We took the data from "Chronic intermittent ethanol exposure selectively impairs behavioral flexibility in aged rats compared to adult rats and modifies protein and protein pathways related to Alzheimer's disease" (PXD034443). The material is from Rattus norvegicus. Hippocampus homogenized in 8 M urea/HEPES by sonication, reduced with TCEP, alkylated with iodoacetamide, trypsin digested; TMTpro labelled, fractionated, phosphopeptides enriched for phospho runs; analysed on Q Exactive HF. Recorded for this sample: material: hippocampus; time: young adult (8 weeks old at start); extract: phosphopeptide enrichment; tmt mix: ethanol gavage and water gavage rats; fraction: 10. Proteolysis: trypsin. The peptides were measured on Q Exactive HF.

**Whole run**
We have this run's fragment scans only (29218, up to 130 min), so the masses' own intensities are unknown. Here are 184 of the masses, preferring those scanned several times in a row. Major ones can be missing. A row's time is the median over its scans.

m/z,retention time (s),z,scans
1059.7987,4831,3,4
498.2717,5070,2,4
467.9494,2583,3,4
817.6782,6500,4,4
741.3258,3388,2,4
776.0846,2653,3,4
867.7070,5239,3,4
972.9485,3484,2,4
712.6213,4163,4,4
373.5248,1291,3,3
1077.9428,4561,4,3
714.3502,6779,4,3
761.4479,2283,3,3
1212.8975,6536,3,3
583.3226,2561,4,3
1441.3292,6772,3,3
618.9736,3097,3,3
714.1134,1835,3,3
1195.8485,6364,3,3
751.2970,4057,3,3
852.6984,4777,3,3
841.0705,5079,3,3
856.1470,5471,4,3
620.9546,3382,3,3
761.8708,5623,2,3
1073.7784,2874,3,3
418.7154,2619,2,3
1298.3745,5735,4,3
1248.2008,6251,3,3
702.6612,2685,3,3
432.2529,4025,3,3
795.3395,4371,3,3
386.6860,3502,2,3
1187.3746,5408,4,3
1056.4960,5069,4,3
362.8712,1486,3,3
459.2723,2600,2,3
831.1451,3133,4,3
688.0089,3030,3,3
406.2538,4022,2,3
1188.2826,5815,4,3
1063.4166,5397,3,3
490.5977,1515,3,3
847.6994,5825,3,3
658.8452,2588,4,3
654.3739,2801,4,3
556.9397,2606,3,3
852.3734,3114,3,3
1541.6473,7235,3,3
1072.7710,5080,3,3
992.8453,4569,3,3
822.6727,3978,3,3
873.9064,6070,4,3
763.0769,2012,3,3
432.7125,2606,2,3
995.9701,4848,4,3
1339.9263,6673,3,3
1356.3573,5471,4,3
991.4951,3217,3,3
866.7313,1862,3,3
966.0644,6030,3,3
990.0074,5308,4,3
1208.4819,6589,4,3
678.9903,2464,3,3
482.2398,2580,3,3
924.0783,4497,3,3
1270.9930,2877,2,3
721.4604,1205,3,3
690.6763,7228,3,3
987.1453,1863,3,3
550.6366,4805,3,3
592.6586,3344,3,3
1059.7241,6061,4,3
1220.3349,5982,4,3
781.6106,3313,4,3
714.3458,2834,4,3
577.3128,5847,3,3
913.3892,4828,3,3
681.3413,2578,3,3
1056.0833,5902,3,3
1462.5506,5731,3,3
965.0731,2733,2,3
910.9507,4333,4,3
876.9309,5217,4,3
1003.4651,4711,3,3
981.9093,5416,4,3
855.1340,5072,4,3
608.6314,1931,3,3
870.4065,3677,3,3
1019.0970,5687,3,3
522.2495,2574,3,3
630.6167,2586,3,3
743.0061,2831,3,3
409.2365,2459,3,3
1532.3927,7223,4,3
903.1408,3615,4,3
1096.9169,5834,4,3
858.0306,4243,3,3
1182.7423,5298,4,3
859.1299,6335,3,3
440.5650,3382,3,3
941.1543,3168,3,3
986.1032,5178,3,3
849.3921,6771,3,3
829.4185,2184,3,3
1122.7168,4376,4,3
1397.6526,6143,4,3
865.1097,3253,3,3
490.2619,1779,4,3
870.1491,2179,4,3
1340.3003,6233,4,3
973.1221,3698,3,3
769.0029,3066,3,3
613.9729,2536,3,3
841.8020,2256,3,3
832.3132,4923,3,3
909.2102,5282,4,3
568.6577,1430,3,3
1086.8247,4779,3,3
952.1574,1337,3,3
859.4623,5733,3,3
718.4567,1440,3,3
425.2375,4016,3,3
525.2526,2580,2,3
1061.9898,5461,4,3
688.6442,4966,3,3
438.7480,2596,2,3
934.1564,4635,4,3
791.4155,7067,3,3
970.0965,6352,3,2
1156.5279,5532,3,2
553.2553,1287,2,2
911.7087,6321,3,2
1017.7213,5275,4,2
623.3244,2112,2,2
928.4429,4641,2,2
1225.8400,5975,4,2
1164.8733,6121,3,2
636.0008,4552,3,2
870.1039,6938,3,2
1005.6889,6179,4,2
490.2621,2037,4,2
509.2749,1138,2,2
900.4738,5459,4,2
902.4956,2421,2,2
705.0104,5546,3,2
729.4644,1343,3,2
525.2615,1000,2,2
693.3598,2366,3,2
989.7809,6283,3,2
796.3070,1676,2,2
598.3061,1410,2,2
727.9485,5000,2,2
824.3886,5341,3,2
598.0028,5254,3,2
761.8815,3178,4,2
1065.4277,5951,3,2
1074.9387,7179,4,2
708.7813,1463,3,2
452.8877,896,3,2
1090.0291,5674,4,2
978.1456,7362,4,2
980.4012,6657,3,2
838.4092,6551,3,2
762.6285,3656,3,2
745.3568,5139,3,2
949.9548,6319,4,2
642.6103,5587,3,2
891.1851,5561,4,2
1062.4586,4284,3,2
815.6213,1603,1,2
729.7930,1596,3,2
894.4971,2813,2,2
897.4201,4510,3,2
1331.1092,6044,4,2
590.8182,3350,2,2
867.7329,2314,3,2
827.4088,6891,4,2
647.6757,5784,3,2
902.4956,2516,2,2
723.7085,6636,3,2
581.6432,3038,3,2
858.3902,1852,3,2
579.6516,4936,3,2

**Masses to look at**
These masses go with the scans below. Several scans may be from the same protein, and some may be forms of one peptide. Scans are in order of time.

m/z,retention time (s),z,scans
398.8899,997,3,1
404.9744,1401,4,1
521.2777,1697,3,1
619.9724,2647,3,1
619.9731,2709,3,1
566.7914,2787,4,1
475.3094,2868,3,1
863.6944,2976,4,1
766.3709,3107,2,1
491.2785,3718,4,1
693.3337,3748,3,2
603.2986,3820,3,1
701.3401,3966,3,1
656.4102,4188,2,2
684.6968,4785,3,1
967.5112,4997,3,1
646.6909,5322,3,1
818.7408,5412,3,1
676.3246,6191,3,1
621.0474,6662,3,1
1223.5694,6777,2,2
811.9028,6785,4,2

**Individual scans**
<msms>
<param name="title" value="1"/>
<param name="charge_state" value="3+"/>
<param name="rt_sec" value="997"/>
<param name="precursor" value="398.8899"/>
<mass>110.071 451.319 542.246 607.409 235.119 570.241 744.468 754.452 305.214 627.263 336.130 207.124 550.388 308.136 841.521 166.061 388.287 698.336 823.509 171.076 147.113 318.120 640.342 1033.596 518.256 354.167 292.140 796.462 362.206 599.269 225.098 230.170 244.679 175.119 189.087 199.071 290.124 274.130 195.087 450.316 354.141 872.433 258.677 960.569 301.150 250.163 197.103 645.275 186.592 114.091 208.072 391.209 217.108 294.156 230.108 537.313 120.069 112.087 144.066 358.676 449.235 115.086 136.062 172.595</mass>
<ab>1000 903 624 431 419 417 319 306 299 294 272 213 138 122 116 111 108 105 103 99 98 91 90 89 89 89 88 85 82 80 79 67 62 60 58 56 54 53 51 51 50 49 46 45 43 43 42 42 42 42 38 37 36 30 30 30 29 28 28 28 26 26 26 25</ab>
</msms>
Fragment annotation:
Imm-H: 110.071
a2: 189.087
internal HG: 195.087
internal SH-CO: 197.103
b2-H2O: 199.071
internal HP-CO: 207.124
internal SH: 225.098
internal HP: 235.119
internal PHG: 292.140
internal HGV: 294.156
whole tag: 305.214
b3-H2O: 336.130
b3: 354.141
internal PHGV: 391.209
y1: 451.319
y2: 550.388
b5-H2O: 570.241
y3: 607.409
b6-H2O: 627.263
b6: 645.275
y4: 744.468
y5: 841.521
Candidates:
- ESHPHGVK[TMTpro] (confidence 0.99)
Protein: Small acidic protein (C1h11orf58, A6I8D2)

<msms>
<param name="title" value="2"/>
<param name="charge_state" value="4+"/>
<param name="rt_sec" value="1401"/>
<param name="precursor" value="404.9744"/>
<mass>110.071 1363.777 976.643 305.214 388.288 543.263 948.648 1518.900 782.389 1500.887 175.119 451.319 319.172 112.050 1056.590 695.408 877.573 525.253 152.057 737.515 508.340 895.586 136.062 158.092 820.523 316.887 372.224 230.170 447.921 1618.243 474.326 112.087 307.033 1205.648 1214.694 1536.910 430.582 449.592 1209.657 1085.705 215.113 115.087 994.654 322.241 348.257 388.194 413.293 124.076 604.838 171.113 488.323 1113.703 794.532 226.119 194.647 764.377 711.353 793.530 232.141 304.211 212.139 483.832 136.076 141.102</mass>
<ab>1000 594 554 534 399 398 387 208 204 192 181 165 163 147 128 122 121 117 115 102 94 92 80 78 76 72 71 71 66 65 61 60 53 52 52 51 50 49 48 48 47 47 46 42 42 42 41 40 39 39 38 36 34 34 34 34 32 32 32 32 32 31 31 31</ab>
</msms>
Fragment annotation:
Imm-H: 110.071
Imm-R-NH3: 112.087
y1-NH3: 158.092
y1: 175.119
y2-NH3: 215.113
y2: 232.141
whole tag: 305.214
y3: 319.172
y4-H2O: 388.194
y5-H2O: 525.253
y5: 543.263
y7-H3PO4: 711.353
b1: 737.515
y8-H3PO4: 782.389
b3-H3PO4: 877.573
b4-H3PO4: 976.643
b5-H3PO4: 1113.703
Candidates:
- [TMTpro]-K[TMTpro]AS[Phospho]VHSSGR (confidence 0.70)
- [TMTpro]-K[TMTpro]ASVHS[Phospho]SGR (confidence 0.30)
The doubt is over which residue is modified.
Protein: FACT complex subunit (Supt16h, D4A4J0)

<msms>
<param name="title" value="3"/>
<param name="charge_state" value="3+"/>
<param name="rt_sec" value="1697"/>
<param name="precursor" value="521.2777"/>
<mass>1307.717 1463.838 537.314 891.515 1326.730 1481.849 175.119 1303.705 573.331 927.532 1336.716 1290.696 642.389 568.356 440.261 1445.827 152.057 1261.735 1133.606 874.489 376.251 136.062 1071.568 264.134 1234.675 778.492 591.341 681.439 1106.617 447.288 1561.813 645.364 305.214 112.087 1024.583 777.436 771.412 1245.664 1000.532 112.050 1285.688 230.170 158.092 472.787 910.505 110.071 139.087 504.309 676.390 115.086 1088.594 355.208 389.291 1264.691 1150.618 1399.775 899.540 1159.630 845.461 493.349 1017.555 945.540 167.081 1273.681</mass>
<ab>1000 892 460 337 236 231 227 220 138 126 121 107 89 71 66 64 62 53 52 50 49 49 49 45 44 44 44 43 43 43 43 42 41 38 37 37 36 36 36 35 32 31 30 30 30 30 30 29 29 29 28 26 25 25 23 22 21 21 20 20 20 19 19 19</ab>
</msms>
Fragment annotation:
Imm-R-NH3: 112.087
y1-NH3: 158.092
y1: 175.119
whole tag: 305.214
internal PTR: 355.208
b1: 376.251
y4: 440.261
b2: 447.288
b3: 504.309
y5: 537.314
b4-H3PO4: 573.331
b11-H3PO4^2: 645.364
y6-NH3: 676.390
y7-NH3: 777.436
y8-NH3: 874.489
y8: 891.515
b7-H3PO4: 927.532
y10-H3PO4: 1017.555
b8-H3PO4: 1024.583
y11-H3PO4: 1088.594
prec: 1561.813
Candidates:
- [TMTpro]-AAGS[Phospho]PTRPPPAR (confidence 0.99)
Protein: Apical junction component 1 homolog (Ajm1, D3ZTF0)

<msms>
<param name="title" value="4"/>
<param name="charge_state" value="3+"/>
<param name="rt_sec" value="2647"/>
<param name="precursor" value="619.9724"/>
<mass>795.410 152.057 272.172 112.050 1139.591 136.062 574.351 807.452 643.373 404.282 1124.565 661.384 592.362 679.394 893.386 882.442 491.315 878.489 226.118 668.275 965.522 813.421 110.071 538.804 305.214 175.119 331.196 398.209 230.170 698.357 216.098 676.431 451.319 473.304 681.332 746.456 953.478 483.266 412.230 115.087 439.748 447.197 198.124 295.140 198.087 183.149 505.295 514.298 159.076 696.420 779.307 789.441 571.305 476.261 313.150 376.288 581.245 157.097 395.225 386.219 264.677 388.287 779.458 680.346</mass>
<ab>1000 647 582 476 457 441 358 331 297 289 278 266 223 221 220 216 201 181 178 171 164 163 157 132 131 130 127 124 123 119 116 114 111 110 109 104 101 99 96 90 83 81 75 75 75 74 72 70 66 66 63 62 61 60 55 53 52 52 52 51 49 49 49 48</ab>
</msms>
Fragment annotation:
internal AS: 159.076
y1: 175.119
internal SQ-H2O: 198.087
internal PQ-CO: 198.124
internal SQ: 216.098
internal PQ: 226.118
y2: 272.172
internal SPQ-H2O: 295.140
whole tag: 305.214
internal SPQ: 313.150
a1: 376.288
y8-H3PO4^2: 398.209
b1: 404.282
y4-H3PO4: 412.230
y8^2: 447.197
b2-H2O: 473.304
y5-H3PO4: 483.266
b2: 491.315
b3-H2O: 574.351
y5: 581.245
b3: 592.362
b4-H2O: 661.384
y6: 668.275
b4: 679.394
y7-H3PO4: 698.357
y7-NH3: 779.307
a5: 779.458
b5-H2O: 789.441
y8-H3PO4: 795.410
b5: 807.452
b6: 878.489
y9-H3PO4: 882.442
y8: 893.386
y10-H3PO4: 953.478
b7: 965.522
Candidates:
- [TMTpro]-VSTSQASPQSAAS[Phospho]PR (confidence 0.99)
Protein: RB1-inducible coiled-coil protein 1 (Rb1cc1, D3ZHK4)

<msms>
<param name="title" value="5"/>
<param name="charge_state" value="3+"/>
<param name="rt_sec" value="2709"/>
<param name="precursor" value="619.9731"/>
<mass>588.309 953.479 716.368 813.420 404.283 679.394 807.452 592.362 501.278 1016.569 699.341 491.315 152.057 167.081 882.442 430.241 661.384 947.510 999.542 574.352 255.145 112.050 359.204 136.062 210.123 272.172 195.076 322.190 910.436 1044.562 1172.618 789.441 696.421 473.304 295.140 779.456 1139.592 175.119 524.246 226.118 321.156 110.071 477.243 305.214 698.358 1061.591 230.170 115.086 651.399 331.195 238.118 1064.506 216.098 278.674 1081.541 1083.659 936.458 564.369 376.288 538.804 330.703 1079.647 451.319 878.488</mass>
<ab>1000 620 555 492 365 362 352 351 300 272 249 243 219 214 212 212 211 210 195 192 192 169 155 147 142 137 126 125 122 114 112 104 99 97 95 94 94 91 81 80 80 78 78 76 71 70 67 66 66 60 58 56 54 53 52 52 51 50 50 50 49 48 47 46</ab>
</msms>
The same precursor as scan 4. A modification may sit on another residue here, which would move the fragments between the two sites. Recurring here: scan 4's b1, b2, b3, b4, b5, b6, y1 and y2.
Fragment annotation:
y1: 175.119
internal SQ: 216.098
internal PQ: 226.118
y2-NH3: 255.145
y2: 272.172
whole tag: 305.214
y3: 359.204
a1: 376.288
b1: 404.283
y4: 430.241
b2-H2O: 473.304
y10-H3PO4^2: 477.243
b2: 491.315
y5: 501.278
a3: 564.369
b3-H2O: 574.352
y6: 588.309
b3: 592.362
a4: 651.399
b4-H2O: 661.384
b4: 679.394
y7-H2O: 698.358
y7-NH3: 699.341
y7: 716.368
a5: 779.456
b5-H2O: 789.441
b5: 807.452
y8: 813.420
b6: 878.488
y9-H3PO4: 882.442
b7-H3PO4: 947.510
y10-H3PO4: 953.479
b8-H3PO4: 1044.562
y11-H3PO4: 1081.541
b9-H3PO4: 1172.618
Candidates:
- [TMTpro]-VSTSQAS[Phospho]PQSAASPR (confidence 0.99)
Protein: RB1-inducible coiled-coil protein 1 (Rb1cc1, D3ZHK4)

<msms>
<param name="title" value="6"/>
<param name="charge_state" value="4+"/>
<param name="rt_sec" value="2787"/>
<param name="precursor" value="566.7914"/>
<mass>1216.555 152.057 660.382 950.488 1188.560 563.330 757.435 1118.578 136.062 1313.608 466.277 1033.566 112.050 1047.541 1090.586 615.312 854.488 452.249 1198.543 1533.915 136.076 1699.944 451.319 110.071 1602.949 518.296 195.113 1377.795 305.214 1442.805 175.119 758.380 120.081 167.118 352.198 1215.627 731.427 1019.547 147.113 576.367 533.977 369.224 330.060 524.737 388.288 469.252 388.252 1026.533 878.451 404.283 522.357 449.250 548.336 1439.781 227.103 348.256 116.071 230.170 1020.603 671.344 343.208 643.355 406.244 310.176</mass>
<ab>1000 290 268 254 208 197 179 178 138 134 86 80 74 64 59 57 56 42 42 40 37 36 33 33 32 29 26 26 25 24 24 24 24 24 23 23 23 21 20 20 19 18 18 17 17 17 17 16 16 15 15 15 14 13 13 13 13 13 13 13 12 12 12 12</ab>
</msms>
Fragment annotation:
internal PP-CO: 167.118
y1: 175.119
internal PP: 195.113
whole tag: 305.214
y3-NH3: 352.198
y3: 369.224
y4-NH3: 449.250
y4: 466.277
b5^2: 524.737
y5: 563.330
y6-NH3: 643.355
y6: 660.382
y7: 757.435
y8: 854.488
b5-H3PO4: 950.488
b6-H3PO4: 1047.541
b7-H3PO4: 1118.578
a7: 1188.560
b7-H2O: 1198.543
b8-H3PO4: 1215.627
b7: 1216.555
b8: 1313.608
Candidates:
- [TMTpro]-RRS[Phospho]PS[Phospho]PAPPPPPPPPPR (confidence 0.99)
Protein: Serine and arginine repetitive matrix 1 (Srrm1, F7FND9)

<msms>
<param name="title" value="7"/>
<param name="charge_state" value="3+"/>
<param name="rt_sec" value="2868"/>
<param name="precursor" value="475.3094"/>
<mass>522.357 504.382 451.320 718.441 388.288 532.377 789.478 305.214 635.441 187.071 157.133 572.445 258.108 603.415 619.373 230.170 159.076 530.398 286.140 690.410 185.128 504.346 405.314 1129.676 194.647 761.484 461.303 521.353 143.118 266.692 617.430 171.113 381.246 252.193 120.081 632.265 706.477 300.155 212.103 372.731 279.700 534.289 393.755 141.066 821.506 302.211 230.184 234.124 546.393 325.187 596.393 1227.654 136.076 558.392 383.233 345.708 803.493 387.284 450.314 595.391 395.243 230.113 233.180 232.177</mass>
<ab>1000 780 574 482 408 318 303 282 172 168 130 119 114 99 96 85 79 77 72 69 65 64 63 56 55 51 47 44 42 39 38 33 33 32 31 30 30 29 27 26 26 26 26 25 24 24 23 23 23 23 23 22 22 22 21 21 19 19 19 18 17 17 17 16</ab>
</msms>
Fragment annotation:
internal VA-CO: 143.118
internal AL-CO: 157.133
internal AD-CO: 159.076
internal VA: 171.113
internal AL: 185.128
internal AD: 187.071
internal ADA: 258.108
b2^2: 266.692
internal VAD: 286.140
internal DAL: 300.155
b3^2: 302.211
whole tag: 305.214
b5^2: 395.243
a1: 405.314
y1: 451.320
y2-H2O: 504.346
a2: 504.382
y2: 522.357
b2: 532.377
b3: 603.415
y3-H2O: 617.430
y3: 635.441
y4: 706.477
b4: 718.441
a5: 761.484
b5: 789.478
y5-H2O: 803.493
y5: 821.506
Candidates:
- K[TMTpro]VADALAK[TMTpro] (confidence 0.80)
- [TMTpro]-KVADALAK[TMTpro] (confidence 0.10)
The doubt is over which residue is modified.
Protein: Hemoglobin subunit alpha-1/2 (Hba1, P01946) (or a close relative)

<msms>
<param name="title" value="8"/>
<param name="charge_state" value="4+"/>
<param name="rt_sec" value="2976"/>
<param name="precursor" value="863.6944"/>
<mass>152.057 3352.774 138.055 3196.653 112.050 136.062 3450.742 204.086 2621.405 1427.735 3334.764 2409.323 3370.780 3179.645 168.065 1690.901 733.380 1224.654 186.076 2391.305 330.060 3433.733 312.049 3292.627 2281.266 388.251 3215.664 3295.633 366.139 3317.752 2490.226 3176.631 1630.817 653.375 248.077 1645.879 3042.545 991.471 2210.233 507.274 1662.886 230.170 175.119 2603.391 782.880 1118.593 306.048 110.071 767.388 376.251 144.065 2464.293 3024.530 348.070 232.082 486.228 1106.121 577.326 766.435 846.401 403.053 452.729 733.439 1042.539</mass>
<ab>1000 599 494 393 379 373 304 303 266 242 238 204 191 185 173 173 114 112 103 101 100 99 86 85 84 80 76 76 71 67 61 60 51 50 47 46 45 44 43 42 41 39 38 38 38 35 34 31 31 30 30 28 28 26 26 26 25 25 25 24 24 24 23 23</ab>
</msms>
Fragment annotation:
Imm-H: 110.071
y1: 175.119
b1: 376.251
b4: 577.326
y6: 653.375
b6-H3PO4: 733.380
b27-NH3^2: 1630.817
y16: 1690.901
y18: 2210.233
y19: 2281.266
y20-H2O: 2391.305
y20: 2409.323
y22-H2O: 2603.391
y22: 2621.405
b27-H3PO4: 3179.645
Candidates:
- [TMTpro]-ASGGS[Phospho]SPN[Deamidated]QASK[TMTpro]PTASLSSHTRPPVQGR (confidence 0.90)
Protein: Synapsin-3 (Syn3, O70441)

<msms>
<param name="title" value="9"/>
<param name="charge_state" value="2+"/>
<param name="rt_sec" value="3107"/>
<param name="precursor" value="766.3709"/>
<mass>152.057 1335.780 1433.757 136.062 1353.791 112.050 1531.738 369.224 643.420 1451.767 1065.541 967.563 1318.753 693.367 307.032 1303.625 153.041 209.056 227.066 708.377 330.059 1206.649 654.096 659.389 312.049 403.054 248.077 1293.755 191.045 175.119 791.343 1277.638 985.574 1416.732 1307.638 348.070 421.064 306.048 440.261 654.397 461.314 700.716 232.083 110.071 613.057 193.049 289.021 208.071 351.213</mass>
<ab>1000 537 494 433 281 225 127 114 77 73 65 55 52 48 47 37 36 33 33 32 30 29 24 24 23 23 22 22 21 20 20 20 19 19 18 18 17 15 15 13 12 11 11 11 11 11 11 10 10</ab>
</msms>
Fragment annotation:
y1: 175.119
y3-H2O: 351.213
y3: 369.224
b1: 461.314
b3-H3PO4: 643.420
y7-H3PO4: 693.367
y7: 791.343
b7-H3PO4: 1065.541
prec: 1531.738
Candidates:
- [TMTpro]-RLS[Phospho]PSAS[Phospho]PPR (confidence 0.80)
- [TMTpro]-RLS[Phospho]PS[Phospho]ASPPR (confidence 0.10)
The doubt is over which residue is modified.
Protein: Serine and arginine repetitive matrix 1 (Srrm1, F7FND9)

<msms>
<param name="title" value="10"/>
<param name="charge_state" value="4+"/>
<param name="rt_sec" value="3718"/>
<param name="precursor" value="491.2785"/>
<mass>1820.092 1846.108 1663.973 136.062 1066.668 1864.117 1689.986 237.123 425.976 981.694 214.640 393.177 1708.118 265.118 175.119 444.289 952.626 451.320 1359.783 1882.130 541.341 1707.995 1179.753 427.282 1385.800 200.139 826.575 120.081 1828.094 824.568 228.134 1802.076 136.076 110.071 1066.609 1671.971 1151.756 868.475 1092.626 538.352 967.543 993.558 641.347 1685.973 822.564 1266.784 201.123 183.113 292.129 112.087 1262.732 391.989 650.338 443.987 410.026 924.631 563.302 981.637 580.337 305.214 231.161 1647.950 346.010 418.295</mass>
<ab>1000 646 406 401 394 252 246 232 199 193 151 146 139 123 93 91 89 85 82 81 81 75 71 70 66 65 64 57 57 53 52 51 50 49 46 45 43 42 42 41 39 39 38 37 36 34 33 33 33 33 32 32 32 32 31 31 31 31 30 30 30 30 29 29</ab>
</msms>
Fragment annotation:
Imm-R-NH3: 112.087
y1: 175.119
y3^2: 214.640
b1^2: 231.161
whole tag: 305.214
b5^2: 427.282
b2-NH3: 541.341
a6: 924.631
b6: 952.626
b7: 1066.668
a8: 1151.756
b8: 1179.753
b9: 1266.784
Candidates:
- [TMTpro]-RPPVVVNLSTS[Phospho]PRR (confidence 0.90)
Protein: Apical junction component 1 homolog (Ajm1, D3ZTF0)

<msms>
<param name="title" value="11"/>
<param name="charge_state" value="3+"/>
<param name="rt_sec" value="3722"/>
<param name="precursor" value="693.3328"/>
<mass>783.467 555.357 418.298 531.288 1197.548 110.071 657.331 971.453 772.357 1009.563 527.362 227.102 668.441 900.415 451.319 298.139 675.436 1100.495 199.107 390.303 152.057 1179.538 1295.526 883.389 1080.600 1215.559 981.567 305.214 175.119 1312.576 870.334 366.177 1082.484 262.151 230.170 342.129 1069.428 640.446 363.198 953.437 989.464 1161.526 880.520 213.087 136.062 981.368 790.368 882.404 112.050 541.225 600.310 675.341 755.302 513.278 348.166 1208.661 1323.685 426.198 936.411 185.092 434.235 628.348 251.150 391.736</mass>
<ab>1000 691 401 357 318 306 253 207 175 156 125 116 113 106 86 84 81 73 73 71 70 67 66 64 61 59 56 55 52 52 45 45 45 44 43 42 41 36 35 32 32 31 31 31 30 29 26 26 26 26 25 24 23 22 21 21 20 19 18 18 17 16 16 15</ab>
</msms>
Fragment annotation:
Imm-H: 110.071
y1: 175.119
internal DP-CO: 185.092
internal PE-CO: 199.107
internal DP: 213.087
internal PE: 227.102
internal HI: 251.150
y2: 262.151
internal PEA: 298.139
whole tag: 305.214
internal DPE: 342.129
y3: 363.198
internal HID: 366.177
a1: 390.303
b1: 418.298
internal PEAQ: 426.198
y4: 434.235
y5-H2O: 513.278
a2: 527.362
y5: 531.288
internal PEAQD: 541.225
b2: 555.357
y6-H3PO4: 600.310
a3: 640.446
y7-H3PO4: 657.331
b3: 668.441
y7: 755.302
y8-H3PO4: 772.357
b4: 783.467
y8: 870.334
b5: 880.520
y9-H3PO4: 900.415
y10-H3PO4: 971.453
y9-NH3: 981.368
a6: 981.567
b6: 1009.563
y10: 1069.428
b7: 1080.600
y11-H3PO4: 1100.495
y12-H3PO4: 1197.548
b8: 1208.661
y12: 1295.526
y13-H3PO4: 1312.576
b9: 1323.685
Candidates:
- [TMTpro]-IHIDPEAQDGS[Phospho]PATSR (confidence 0.99)
Protein: PDZ and LIM domain protein 4 (Pdlim4, P36202)

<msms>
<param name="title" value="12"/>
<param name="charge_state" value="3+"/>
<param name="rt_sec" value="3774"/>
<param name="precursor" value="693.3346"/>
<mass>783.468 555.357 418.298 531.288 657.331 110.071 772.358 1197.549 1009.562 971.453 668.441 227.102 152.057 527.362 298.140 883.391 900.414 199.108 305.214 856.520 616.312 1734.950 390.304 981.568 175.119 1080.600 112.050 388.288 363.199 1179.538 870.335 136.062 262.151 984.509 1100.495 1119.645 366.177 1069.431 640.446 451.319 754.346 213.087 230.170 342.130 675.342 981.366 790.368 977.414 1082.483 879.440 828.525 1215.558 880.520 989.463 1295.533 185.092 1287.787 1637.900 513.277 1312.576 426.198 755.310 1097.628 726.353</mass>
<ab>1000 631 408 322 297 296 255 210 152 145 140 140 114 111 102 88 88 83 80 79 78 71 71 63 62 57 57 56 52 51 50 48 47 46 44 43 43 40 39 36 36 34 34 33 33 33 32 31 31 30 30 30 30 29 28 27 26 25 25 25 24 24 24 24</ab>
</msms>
The same precursor as scan 11. The peaks in common include that scan's y1, y2, y3, y5, y7, y8, y10 and y12.
Fragment annotation:
Imm-H: 110.071
y1: 175.119
internal DP-CO: 185.092
internal PE-CO: 199.108
internal DP: 213.087
internal PE: 227.102
y2: 262.151
internal PEA: 298.140
whole tag: 305.214
internal DPE: 342.130
y3: 363.199
internal HID: 366.177
a1: 390.304
b1: 418.298
internal PEAQ: 426.198
y5-H2O: 513.277
a2: 527.362
y5: 531.288
b2: 555.357
a3: 640.446
y7-H3PO4: 657.331
b3: 668.441
y7: 755.310
y8-H3PO4: 772.358
b4: 783.468
y8: 870.335
b5: 880.520
y9-H3PO4: 900.414
y10-H3PO4: 971.453
y9-NH3: 981.366
a6: 981.568
b6: 1009.562
y10: 1069.431
b7: 1080.600
y11-H3PO4: 1100.495
y12-H3PO4: 1197.549
y12: 1295.533
y13-H3PO4: 1312.576
Candidates:
- [TMTpro]-IHIDPEAQDGS[Phospho]PATSR (confidence 0.99)
Protein: PDZ and LIM domain protein 4 (Pdlim4, P36202)

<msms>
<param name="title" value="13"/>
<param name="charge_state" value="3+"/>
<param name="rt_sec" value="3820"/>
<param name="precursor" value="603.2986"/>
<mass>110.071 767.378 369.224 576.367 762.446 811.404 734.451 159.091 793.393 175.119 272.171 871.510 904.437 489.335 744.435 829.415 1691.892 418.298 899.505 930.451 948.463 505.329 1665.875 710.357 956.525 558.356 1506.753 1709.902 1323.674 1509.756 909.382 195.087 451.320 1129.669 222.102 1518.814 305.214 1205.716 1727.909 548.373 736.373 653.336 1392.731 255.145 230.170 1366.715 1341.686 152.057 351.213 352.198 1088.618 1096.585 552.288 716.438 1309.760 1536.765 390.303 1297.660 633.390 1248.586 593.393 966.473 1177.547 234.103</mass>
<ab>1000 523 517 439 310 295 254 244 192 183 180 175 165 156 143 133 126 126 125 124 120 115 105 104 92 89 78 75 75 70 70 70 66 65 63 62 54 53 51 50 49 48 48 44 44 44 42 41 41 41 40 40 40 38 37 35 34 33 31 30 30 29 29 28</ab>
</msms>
Fragment annotation:
Imm-H: 110.071
Imm-W: 159.091
y1: 175.119
internal HG: 195.087
y2-NH3: 255.145
y2: 272.171
whole tag: 305.214
y3-H2O: 351.213
y3-NH3: 352.198
y3: 369.224
a1: 390.303
b1: 418.298
b2: 489.335
a3: 548.373
b3-H2O: 558.356
b3: 576.367
a4: 734.451
b4-H2O: 744.435
b4: 762.446
y9-H3PO4: 811.404
a5: 871.510
b5: 899.505
y9: 909.382
y10-H3PO4: 948.463
b6: 956.525
b8-H2O: 1096.585
b11-H3PO4: 1341.686
Candidates:
- [TMTpro]-LASWHGGTGTS[Phospho]PPR (confidence 0.85)
- [TMTpro]-LASWHGGT[Phospho]GTSPPR (confidence 0.05)
- [TMTpro]-LASWHGGTGT[Phospho]SPPR (confidence 0.05)
The doubt is over which residue is modified.
Protein: Apical junction component 1 homolog (Ajm1, D3ZTF0)

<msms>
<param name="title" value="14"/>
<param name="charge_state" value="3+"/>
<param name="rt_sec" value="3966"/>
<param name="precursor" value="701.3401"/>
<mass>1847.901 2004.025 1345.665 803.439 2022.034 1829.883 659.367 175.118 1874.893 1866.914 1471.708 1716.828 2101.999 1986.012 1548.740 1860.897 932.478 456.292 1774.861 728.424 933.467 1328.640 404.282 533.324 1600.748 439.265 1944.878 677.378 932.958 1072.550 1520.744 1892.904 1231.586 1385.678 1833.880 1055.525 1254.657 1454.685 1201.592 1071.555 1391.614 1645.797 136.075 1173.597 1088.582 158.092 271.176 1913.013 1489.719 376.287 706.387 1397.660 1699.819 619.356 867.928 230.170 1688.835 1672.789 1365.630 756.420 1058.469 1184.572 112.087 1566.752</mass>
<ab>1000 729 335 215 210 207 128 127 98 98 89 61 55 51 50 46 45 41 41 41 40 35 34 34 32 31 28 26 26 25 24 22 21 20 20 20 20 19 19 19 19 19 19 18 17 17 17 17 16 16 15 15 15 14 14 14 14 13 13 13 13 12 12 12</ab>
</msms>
Fragment annotation:
Imm-R-NH3: 112.087
Imm-Y: 136.075
y1-NH3: 158.092
y1: 175.118
y2-NH3: 271.176
a1: 376.287
b1: 404.282
y4-NH3: 439.265
y4: 456.292
b2: 533.324
y5: 619.356
b4-H3PO4: 659.367
y6: 706.387
b5-H3PO4: 756.420
y7: 803.439
y8: 932.478
y9-NH3: 1071.555
b7-H3PO4: 1072.550
y9: 1088.582
b8-H3PO4: 1201.592
y10-NH3: 1231.586
y11-NH3: 1328.640
y11: 1345.665
b10-H3PO4: 1385.678
y13-H3PO4: 1471.708
b11-H3PO4: 1548.740
y14-H3PO4: 1600.748
b12-H3PO4: 1645.797
b13-H3PO4: 1716.828
prec: 2101.999
Candidates:
- [TMTpro]-VEGS[Phospho]PC[Carbamidomethyl]REPSYPALR (confidence 0.99)
Protein: Apical junction component 1 homolog (Ajm1, D3ZTF0)

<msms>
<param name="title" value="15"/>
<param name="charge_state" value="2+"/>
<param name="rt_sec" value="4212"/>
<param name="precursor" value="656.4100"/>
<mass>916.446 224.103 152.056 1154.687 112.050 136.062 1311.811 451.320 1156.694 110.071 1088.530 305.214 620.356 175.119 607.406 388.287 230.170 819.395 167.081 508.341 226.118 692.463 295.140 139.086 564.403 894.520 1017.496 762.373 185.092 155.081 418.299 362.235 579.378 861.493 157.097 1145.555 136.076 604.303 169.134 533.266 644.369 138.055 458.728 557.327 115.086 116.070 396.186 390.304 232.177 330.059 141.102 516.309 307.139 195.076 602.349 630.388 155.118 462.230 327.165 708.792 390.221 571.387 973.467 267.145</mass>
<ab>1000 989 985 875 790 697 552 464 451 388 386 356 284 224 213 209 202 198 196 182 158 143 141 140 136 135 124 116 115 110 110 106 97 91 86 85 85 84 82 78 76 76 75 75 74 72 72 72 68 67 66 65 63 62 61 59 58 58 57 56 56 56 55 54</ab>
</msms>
Fragment annotation: none made
Candidates: none found

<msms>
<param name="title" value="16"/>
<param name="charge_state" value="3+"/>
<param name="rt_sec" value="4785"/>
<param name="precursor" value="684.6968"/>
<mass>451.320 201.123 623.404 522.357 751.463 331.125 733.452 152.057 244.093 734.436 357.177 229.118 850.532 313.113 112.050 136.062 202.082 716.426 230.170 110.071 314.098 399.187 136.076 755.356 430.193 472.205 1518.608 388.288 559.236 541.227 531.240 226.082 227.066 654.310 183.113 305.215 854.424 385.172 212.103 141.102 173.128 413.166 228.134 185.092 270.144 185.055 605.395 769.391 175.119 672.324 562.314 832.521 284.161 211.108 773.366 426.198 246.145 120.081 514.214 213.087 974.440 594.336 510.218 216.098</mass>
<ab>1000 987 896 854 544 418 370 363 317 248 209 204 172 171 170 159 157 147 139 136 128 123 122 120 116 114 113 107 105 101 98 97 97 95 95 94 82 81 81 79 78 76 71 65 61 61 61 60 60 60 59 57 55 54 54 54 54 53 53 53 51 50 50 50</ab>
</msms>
Fragment annotation:
a2: 201.123
internal SN: 202.082
b2-H2O: 211.108
internal QD-CO: 216.098
internal VQ: 228.134
b2: 229.118
internal QD: 244.093
whole tag: 305.215
internal QDS-H2O: 313.113
internal QDS: 331.125
b3: 357.177
internal VSNE: 430.193
y1: 451.320
b4: 472.205
y2: 522.357
a5: 531.240
b5-H2O: 541.227
b5: 559.236
y3-H2O: 605.395
y3: 623.404
b6-H2O: 654.310
b6: 672.324
y4-H2O: 733.452
y4-NH3: 734.436
y4: 751.463
b7-H2O: 755.356
b7: 773.366
y5-H2O: 832.521
y5: 850.532
b8-H2O: 854.424
Candidates:
- DIQDSLTVSNEVQTAK[TMTpro] (confidence 0.99)
Protein: F-actin-capping protein subunit alpha-2 (Capza2, Q3T1K5)

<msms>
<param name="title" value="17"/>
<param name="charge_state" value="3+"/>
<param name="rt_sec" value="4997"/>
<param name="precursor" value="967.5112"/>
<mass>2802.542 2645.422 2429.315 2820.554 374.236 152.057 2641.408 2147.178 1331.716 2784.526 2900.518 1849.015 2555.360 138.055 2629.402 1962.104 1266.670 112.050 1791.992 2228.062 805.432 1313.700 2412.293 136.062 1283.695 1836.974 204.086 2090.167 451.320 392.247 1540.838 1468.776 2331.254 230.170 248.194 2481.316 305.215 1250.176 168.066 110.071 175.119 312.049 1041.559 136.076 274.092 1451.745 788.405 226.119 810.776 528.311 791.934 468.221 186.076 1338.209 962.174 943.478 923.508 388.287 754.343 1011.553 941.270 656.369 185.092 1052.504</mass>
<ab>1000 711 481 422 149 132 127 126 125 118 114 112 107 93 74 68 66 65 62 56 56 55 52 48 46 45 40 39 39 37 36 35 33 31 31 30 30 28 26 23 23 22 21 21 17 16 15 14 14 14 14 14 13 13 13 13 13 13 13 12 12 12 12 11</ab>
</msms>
Fragment annotation:
y1: 175.119
whole tag: 305.215
internal PGQGQ: 468.221
b3-H3PO4: 528.311
b4-H3PO4: 656.369
b4: 754.343
y8-NH3: 788.405
y8: 805.432
b8-H3PO4: 1011.553
y10-NH3: 1041.559
b7: 1052.504
y12-NH3: 1266.670
y12: 1283.695
y14-NH3: 1451.745
y14: 1468.776
y17: 1791.992
y18: 1849.015
y19: 1962.104
y20: 2090.167
y21: 2147.178
y24-NH3: 2412.293
y24: 2429.315
prec: 2900.518
Candidates:
- [TMTpro]-S[Phospho]PGQGQLGPLLGQPQPRPPPQGGPR (confidence 0.99)
Protein: Synapsin-3 (Syn3, O70441)

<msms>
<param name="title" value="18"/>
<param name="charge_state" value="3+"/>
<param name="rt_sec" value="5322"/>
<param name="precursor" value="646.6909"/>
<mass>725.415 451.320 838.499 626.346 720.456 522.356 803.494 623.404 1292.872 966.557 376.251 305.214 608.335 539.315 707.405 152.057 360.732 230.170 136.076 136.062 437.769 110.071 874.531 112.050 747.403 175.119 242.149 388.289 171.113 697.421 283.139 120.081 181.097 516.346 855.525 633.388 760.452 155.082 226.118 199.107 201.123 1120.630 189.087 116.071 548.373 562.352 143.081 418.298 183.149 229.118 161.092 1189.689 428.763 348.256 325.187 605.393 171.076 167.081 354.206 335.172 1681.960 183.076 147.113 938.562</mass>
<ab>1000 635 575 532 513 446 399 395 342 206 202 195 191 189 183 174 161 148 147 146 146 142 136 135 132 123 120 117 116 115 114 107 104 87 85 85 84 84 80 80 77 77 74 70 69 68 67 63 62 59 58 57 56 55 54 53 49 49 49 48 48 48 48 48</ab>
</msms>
Fragment annotation:
Imm-Y: 136.076
internal PT-CO: 171.113
internal PT-H2O: 181.097
internal PT: 199.107
internal LQ: 242.149
whole tag: 305.214
a1: 348.256
y4^2: 360.732
b1: 376.251
y6-H3PO4^2: 437.769
y1: 451.320
y2: 522.356
b2: 539.315
y3-H2O: 605.393
b3-H2O: 608.335
y3: 623.404
b3: 626.346
a4: 697.421
b4-H2O: 707.405
y4: 720.456
b4: 725.415
y5-H3PO4: 803.494
b5: 838.499
y6-H3PO4: 874.531
a6: 938.562
b6: 966.557
b8-H3PO4: 1120.630
Candidates:
- [TMTpro]-AYSVLQAT[Phospho]PTAK[TMTpro] (confidence 0.99)
Protein: Sterile alpha motif domain containing 4B (Samd4b, A0A1W2Q6J6)

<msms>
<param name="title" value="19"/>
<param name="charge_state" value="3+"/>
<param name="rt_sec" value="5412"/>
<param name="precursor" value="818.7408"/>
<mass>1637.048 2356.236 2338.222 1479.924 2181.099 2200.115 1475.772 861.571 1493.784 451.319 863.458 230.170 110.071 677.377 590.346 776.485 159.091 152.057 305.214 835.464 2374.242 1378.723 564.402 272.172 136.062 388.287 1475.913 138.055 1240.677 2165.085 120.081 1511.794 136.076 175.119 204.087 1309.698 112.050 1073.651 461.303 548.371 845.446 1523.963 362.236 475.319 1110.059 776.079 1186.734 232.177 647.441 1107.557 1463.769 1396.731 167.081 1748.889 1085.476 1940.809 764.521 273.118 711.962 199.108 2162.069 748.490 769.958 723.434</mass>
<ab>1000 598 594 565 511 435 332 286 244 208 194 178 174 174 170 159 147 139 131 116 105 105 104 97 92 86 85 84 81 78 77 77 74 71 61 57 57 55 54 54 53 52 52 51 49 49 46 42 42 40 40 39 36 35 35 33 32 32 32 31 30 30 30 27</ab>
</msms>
Fragment annotation:
Imm-F: 120.081
Imm-W: 159.091
y1: 175.119
y2: 272.172
whole tag: 305.214
b1: 362.236
b2: 475.319
b3: 590.346
b4: 677.377
a5: 835.464
b5-H2O: 845.446
b5: 863.458
y7: 1240.677
y8-H3PO4: 1309.698
y9-H3PO4: 1396.731
y10-H3PO4: 1493.784
Candidates:
- [TMTpro]-GLDSWPSS[Phospho]FC[Carbamidomethyl]TQK[TMTpro]PR (confidence 0.80)
- [TMTpro]-GLDSWPS[Phospho]SFC[Carbamidomethyl]TQK[TMTpro]PR (confidence 0.15)
The doubt is over which residue is modified.
Protein: RB1-inducible coiled-coil protein 1 (Rb1cc1, D3ZHK4)

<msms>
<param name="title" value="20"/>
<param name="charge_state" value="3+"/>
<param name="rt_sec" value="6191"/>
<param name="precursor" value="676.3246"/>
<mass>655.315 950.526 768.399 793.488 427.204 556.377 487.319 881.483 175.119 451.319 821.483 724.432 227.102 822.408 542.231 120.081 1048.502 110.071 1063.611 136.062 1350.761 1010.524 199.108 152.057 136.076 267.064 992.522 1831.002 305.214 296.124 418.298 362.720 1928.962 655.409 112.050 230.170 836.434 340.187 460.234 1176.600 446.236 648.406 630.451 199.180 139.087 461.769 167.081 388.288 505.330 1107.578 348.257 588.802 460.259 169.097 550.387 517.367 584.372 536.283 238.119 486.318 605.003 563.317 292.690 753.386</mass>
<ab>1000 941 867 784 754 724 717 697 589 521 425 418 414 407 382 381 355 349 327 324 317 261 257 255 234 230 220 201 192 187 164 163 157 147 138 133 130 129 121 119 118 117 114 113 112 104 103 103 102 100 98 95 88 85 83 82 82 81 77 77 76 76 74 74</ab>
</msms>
Fragment annotation:
Imm-H: 110.071
internal PA: 169.097
y1: 175.119
internal PE-CO: 199.108
internal PE: 227.102
whole tag: 305.214
internal PEL: 340.187
b1: 418.298
y3: 427.204
b2-H3PO4: 487.319
y4: 542.231
b3-H3PO4: 584.372
y10-H3PO4^2: 588.802
y5: 655.315
b4-H3PO4: 655.409
b4: 753.386
y6: 768.399
b5-H3PO4: 822.408
y7: 881.483
y8-H2O: 992.522
y8: 1010.524
b7-H3PO4: 1048.502
y9: 1107.578
y10-H3PO4: 1176.600
Candidates:
- [TMTpro]-LS[Phospho]PAS[Phospho]PELILDHDR (confidence 0.99)
Protein: Coiled-coil domain-containing protein 91 (Ccdc91, Q6AY97)

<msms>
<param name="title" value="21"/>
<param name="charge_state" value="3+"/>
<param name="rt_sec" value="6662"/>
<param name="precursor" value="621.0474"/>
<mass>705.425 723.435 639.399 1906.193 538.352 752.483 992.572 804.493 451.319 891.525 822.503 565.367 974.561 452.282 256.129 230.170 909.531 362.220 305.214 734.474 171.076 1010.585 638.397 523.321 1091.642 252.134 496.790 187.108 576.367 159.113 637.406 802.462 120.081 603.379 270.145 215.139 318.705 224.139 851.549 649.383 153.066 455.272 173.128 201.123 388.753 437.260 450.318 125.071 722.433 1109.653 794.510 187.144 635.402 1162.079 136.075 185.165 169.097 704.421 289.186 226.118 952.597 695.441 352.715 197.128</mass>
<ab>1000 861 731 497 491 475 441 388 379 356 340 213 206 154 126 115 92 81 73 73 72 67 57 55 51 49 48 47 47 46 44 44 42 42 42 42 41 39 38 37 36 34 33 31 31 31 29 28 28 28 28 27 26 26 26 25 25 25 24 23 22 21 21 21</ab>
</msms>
Fragment annotation:
Imm-F: 120.081
internal SV-CO: 159.113
internal SV-H2O: 169.097
internal TV-CO: 173.128
internal SV: 187.108
internal LT-CO: 187.144
internal LT-H2O: 197.128
internal TV: 201.123
internal LT: 215.139
whole tag: 305.214
y1: 451.319
b1: 452.282
y2: 538.352
b2: 565.367
y3: 639.399
a4: 695.441
y11^2: 705.425
b4: 723.435
y4-H2O: 734.474
y4: 752.483
a5: 794.510
b5-H2O: 804.493
b5: 822.503
y5: 851.549
b6-H2O: 891.525
b6: 909.531
y6: 952.597
b7-H2O: 992.572
b7: 1010.585
b8-H2O: 1091.642
b8: 1109.653
Candidates:
- [TMTpro]-FLASVSTVLTSK[TMTpro] (confidence 0.99)
Protein: Hemoglobin subunit alpha-1/2 (Hba1, P01946) (or a close relative)

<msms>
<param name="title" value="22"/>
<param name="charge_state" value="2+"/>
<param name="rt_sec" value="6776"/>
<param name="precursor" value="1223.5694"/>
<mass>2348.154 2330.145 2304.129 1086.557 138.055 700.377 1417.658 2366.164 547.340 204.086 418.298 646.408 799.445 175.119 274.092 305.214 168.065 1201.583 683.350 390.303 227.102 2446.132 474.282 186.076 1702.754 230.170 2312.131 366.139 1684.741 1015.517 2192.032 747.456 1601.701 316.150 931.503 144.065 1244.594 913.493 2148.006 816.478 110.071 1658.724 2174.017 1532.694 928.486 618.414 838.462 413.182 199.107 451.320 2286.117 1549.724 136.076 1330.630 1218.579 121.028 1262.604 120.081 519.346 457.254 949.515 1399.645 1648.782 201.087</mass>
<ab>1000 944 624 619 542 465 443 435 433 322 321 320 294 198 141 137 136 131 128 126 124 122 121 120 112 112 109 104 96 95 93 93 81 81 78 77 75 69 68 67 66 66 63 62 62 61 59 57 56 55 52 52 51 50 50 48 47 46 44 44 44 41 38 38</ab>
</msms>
Fragment annotation:
y1: 175.119
internal PE-CO: 199.107
internal PE: 227.102
whole tag: 305.214
internal SEV: 316.150
a1: 390.303
internal PEW: 413.182
b1: 418.298
y3-NH3: 457.254
y3: 474.282
a2: 519.346
b2: 547.340
a3: 618.414
b3: 646.408
y5-NH3: 683.350
y5: 700.377
b4: 747.456
y6: 799.445
b5-H3PO4: 816.478
y7: 928.486
b6-H3PO4: 931.503
y8: 1015.517
y9: 1086.557
y10: 1201.583
b9-H3PO4: 1262.604
y11: 1330.630
y12-H2O: 1399.645
y12: 1417.658
y13: 1532.694
b12-H3PO4: 1549.724
y14-H3PO4: 1601.701
b13-H3PO4: 1648.782
y15-H3PO4: 1702.754
prec: 2446.132
Candidates:
- [TMTpro]-LEVTS[Phospho]DSEDASEVPEWLR (confidence 0.85)
- [TMTpro]-LEVTSDS[Phospho]EDASEVPEWLR (confidence 0.15)
The doubt is over which residue is modified.
Protein: Kinesin family member 13B (Kif13b, A0ABK0LK29)

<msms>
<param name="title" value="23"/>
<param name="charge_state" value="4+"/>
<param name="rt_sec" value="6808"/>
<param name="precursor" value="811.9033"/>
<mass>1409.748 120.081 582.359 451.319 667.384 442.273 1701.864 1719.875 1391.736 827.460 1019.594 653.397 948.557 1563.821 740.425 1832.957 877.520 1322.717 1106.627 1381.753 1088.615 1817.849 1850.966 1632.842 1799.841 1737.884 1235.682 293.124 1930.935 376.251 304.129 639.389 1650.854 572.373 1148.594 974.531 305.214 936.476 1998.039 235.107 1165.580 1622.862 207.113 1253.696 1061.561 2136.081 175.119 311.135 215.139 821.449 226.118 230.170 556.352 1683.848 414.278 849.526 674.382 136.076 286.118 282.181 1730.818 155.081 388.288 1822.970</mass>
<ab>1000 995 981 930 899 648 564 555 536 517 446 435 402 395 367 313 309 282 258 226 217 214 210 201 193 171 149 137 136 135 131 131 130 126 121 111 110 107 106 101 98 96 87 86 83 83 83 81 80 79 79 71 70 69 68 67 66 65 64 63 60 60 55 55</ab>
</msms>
Fragment annotation:
Imm-F: 120.081
internal PG: 155.081
internal SF-CO: 207.113
internal PQ: 226.118
internal SF: 235.107
internal PLA: 282.181
whole tag: 305.214
a1: 414.278
b1: 442.273
y1: 451.319
y2: 582.359
a3: 639.389
y3: 653.397
b3: 667.384
y4: 740.425
y5: 827.460
a5: 849.526
b5: 877.520
b6: 948.557
y6: 974.531
b7: 1019.594
y7: 1061.561
b8-H2O: 1088.615
b8: 1106.627
y8: 1148.594
b9-H2O: 1235.682
b9: 1253.696
b10-H2O: 1322.717
b11-H3PO4: 1409.748
b13-H3PO4: 1563.821
b14-H3PO4: 1650.854
b14-H2O: 1730.818
b15-H3PO4: 1737.884
b15-H2O: 1817.849
b16-H3PO4: 1850.966
b16-H2O: 1930.935
b17-H3PO4: 1998.039
Candidates:
- [TMTpro]-HPQPLAASFSS[Phospho]PGSSLFSSFSSAMK[TMTpro] isolated at M+1 (confidence 0.70)
- [TMTpro]-HPQPLAASFS[Phospho]SPGSSLFSSFSSAMK[TMTpro] isolated at M+1 (confidence 0.20)
The doubt is over which residue is modified.
Protein: Synapsin-3 (Syn3, O70441)

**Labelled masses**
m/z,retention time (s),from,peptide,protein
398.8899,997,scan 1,ESHPHGVK[TMTpro],C1h11orf58
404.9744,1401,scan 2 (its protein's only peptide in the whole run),[TMTpro]-K[TMTpro]AS[Phospho]VHSSGR (site uncertain),Supt16h (rests on one peptide)
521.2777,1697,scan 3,[TMTpro]-AAGS[Phospho]PTRPPPAR,Ajm1
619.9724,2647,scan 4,[TMTpro]-VSTSQASPQSAAS[Phospho]PR,Rb1cc1
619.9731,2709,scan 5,[TMTpro]-VSTSQAS[Phospho]PQSAASPR,Rb1cc1
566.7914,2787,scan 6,[TMTpro]-RRS[Phospho]PS[Phospho]PAPPPPPPPPPR,Srrm1
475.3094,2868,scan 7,K[TMTpro]VADALAK[TMTpro] (site uncertain),Hba1 (or a close relative)
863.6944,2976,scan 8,[TMTpro]-ASGGS[Phospho]SPN[Deamidated]QASK[TMTpro]PTASLSSHTRPPVQGR,Syn3
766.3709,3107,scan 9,[TMTpro]-RLS[Phospho]PSAS[Phospho]PPR (site uncertain),Srrm1
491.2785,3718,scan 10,[TMTpro]-RPPVVVNLSTS[Phospho]PRR,Ajm1
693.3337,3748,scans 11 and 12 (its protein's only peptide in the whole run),[TMTpro]-IHIDPEAQDGS[Phospho]PATSR,Pdlim4 (rests on one peptide)
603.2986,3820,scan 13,[TMTpro]-LASWHGGTGTS[Phospho]PPR (site uncertain),Ajm1
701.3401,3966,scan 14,[TMTpro]-VEGS[Phospho]PC[Carbamidomethyl]REPSYPALR,Ajm1
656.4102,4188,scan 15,no label,-
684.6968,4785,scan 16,DIQDSLTVSNEVQTAK[TMTpro],Capza2
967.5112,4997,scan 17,[TMTpro]-S[Phospho]PGQGQLGPLLGQPQPRPPPQGGPR,Syn3
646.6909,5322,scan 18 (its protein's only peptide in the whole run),[TMTpro]-AYSVLQAT[Phospho]PTAK[TMTpro],Samd4b (rests on one peptide)
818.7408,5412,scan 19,[TMTpro]-GLDSWPSS[Phospho]FC[Carbamidomethyl]TQK[TMTpro]PR (site uncertain),Rb1cc1
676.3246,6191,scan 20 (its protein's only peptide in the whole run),[TMTpro]-LS[Phospho]PAS[Phospho]PELILDHDR,Ccdc91 (rests on one peptide)
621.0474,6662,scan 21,[TMTpro]-FLASVSTVLTSK[TMTpro],Hba1 (or a close relative)
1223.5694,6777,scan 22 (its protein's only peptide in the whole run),[TMTpro]-LEVTS[Phospho]DSEDASEVPEWLR (site uncertain),Kif13b (rests on one peptide)
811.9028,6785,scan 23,[TMTpro]-HPQPLAASFSS[Phospho]PGSSLFSSFSSAMK[TMTpro] isolated at M+1 (site uncertain),Syn3

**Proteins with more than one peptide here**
- Scans 3, 10, 13 and 14: 4 peptides of Apical junction component 1 homolog (Ajm1, D3ZTF0). These scans cover residues 126-140, 424-437, 489-502 and 851-862 of its 974 residues.
- Scans 4, 5 and 19: 2 peptides of RB1-inducible coiled-coil protein 1 (Rb1cc1, D3ZHK4). These scans cover residues 553-567 and 640-654 of its 1588 residues.
- Scans 6 and 9: 2 peptides of Serine and arginine repetitive matrix 1 (Srrm1, F7FND9). These scans cover residues 385-394 and 570-586 of its 922 residues.
- Scans 7 and 21: 2 peptides of Hemoglobin subunit alpha-1/2 (Hba1, P01946). These scans cover residues 62-69 and 129-140 of its 142 residues.
- Scans 8, 17 and 23: 3 peptides of Synapsin-3 (Syn3, O70441). These scans cover residues 44-68, 418-442 and 489-516 of its 579 residues.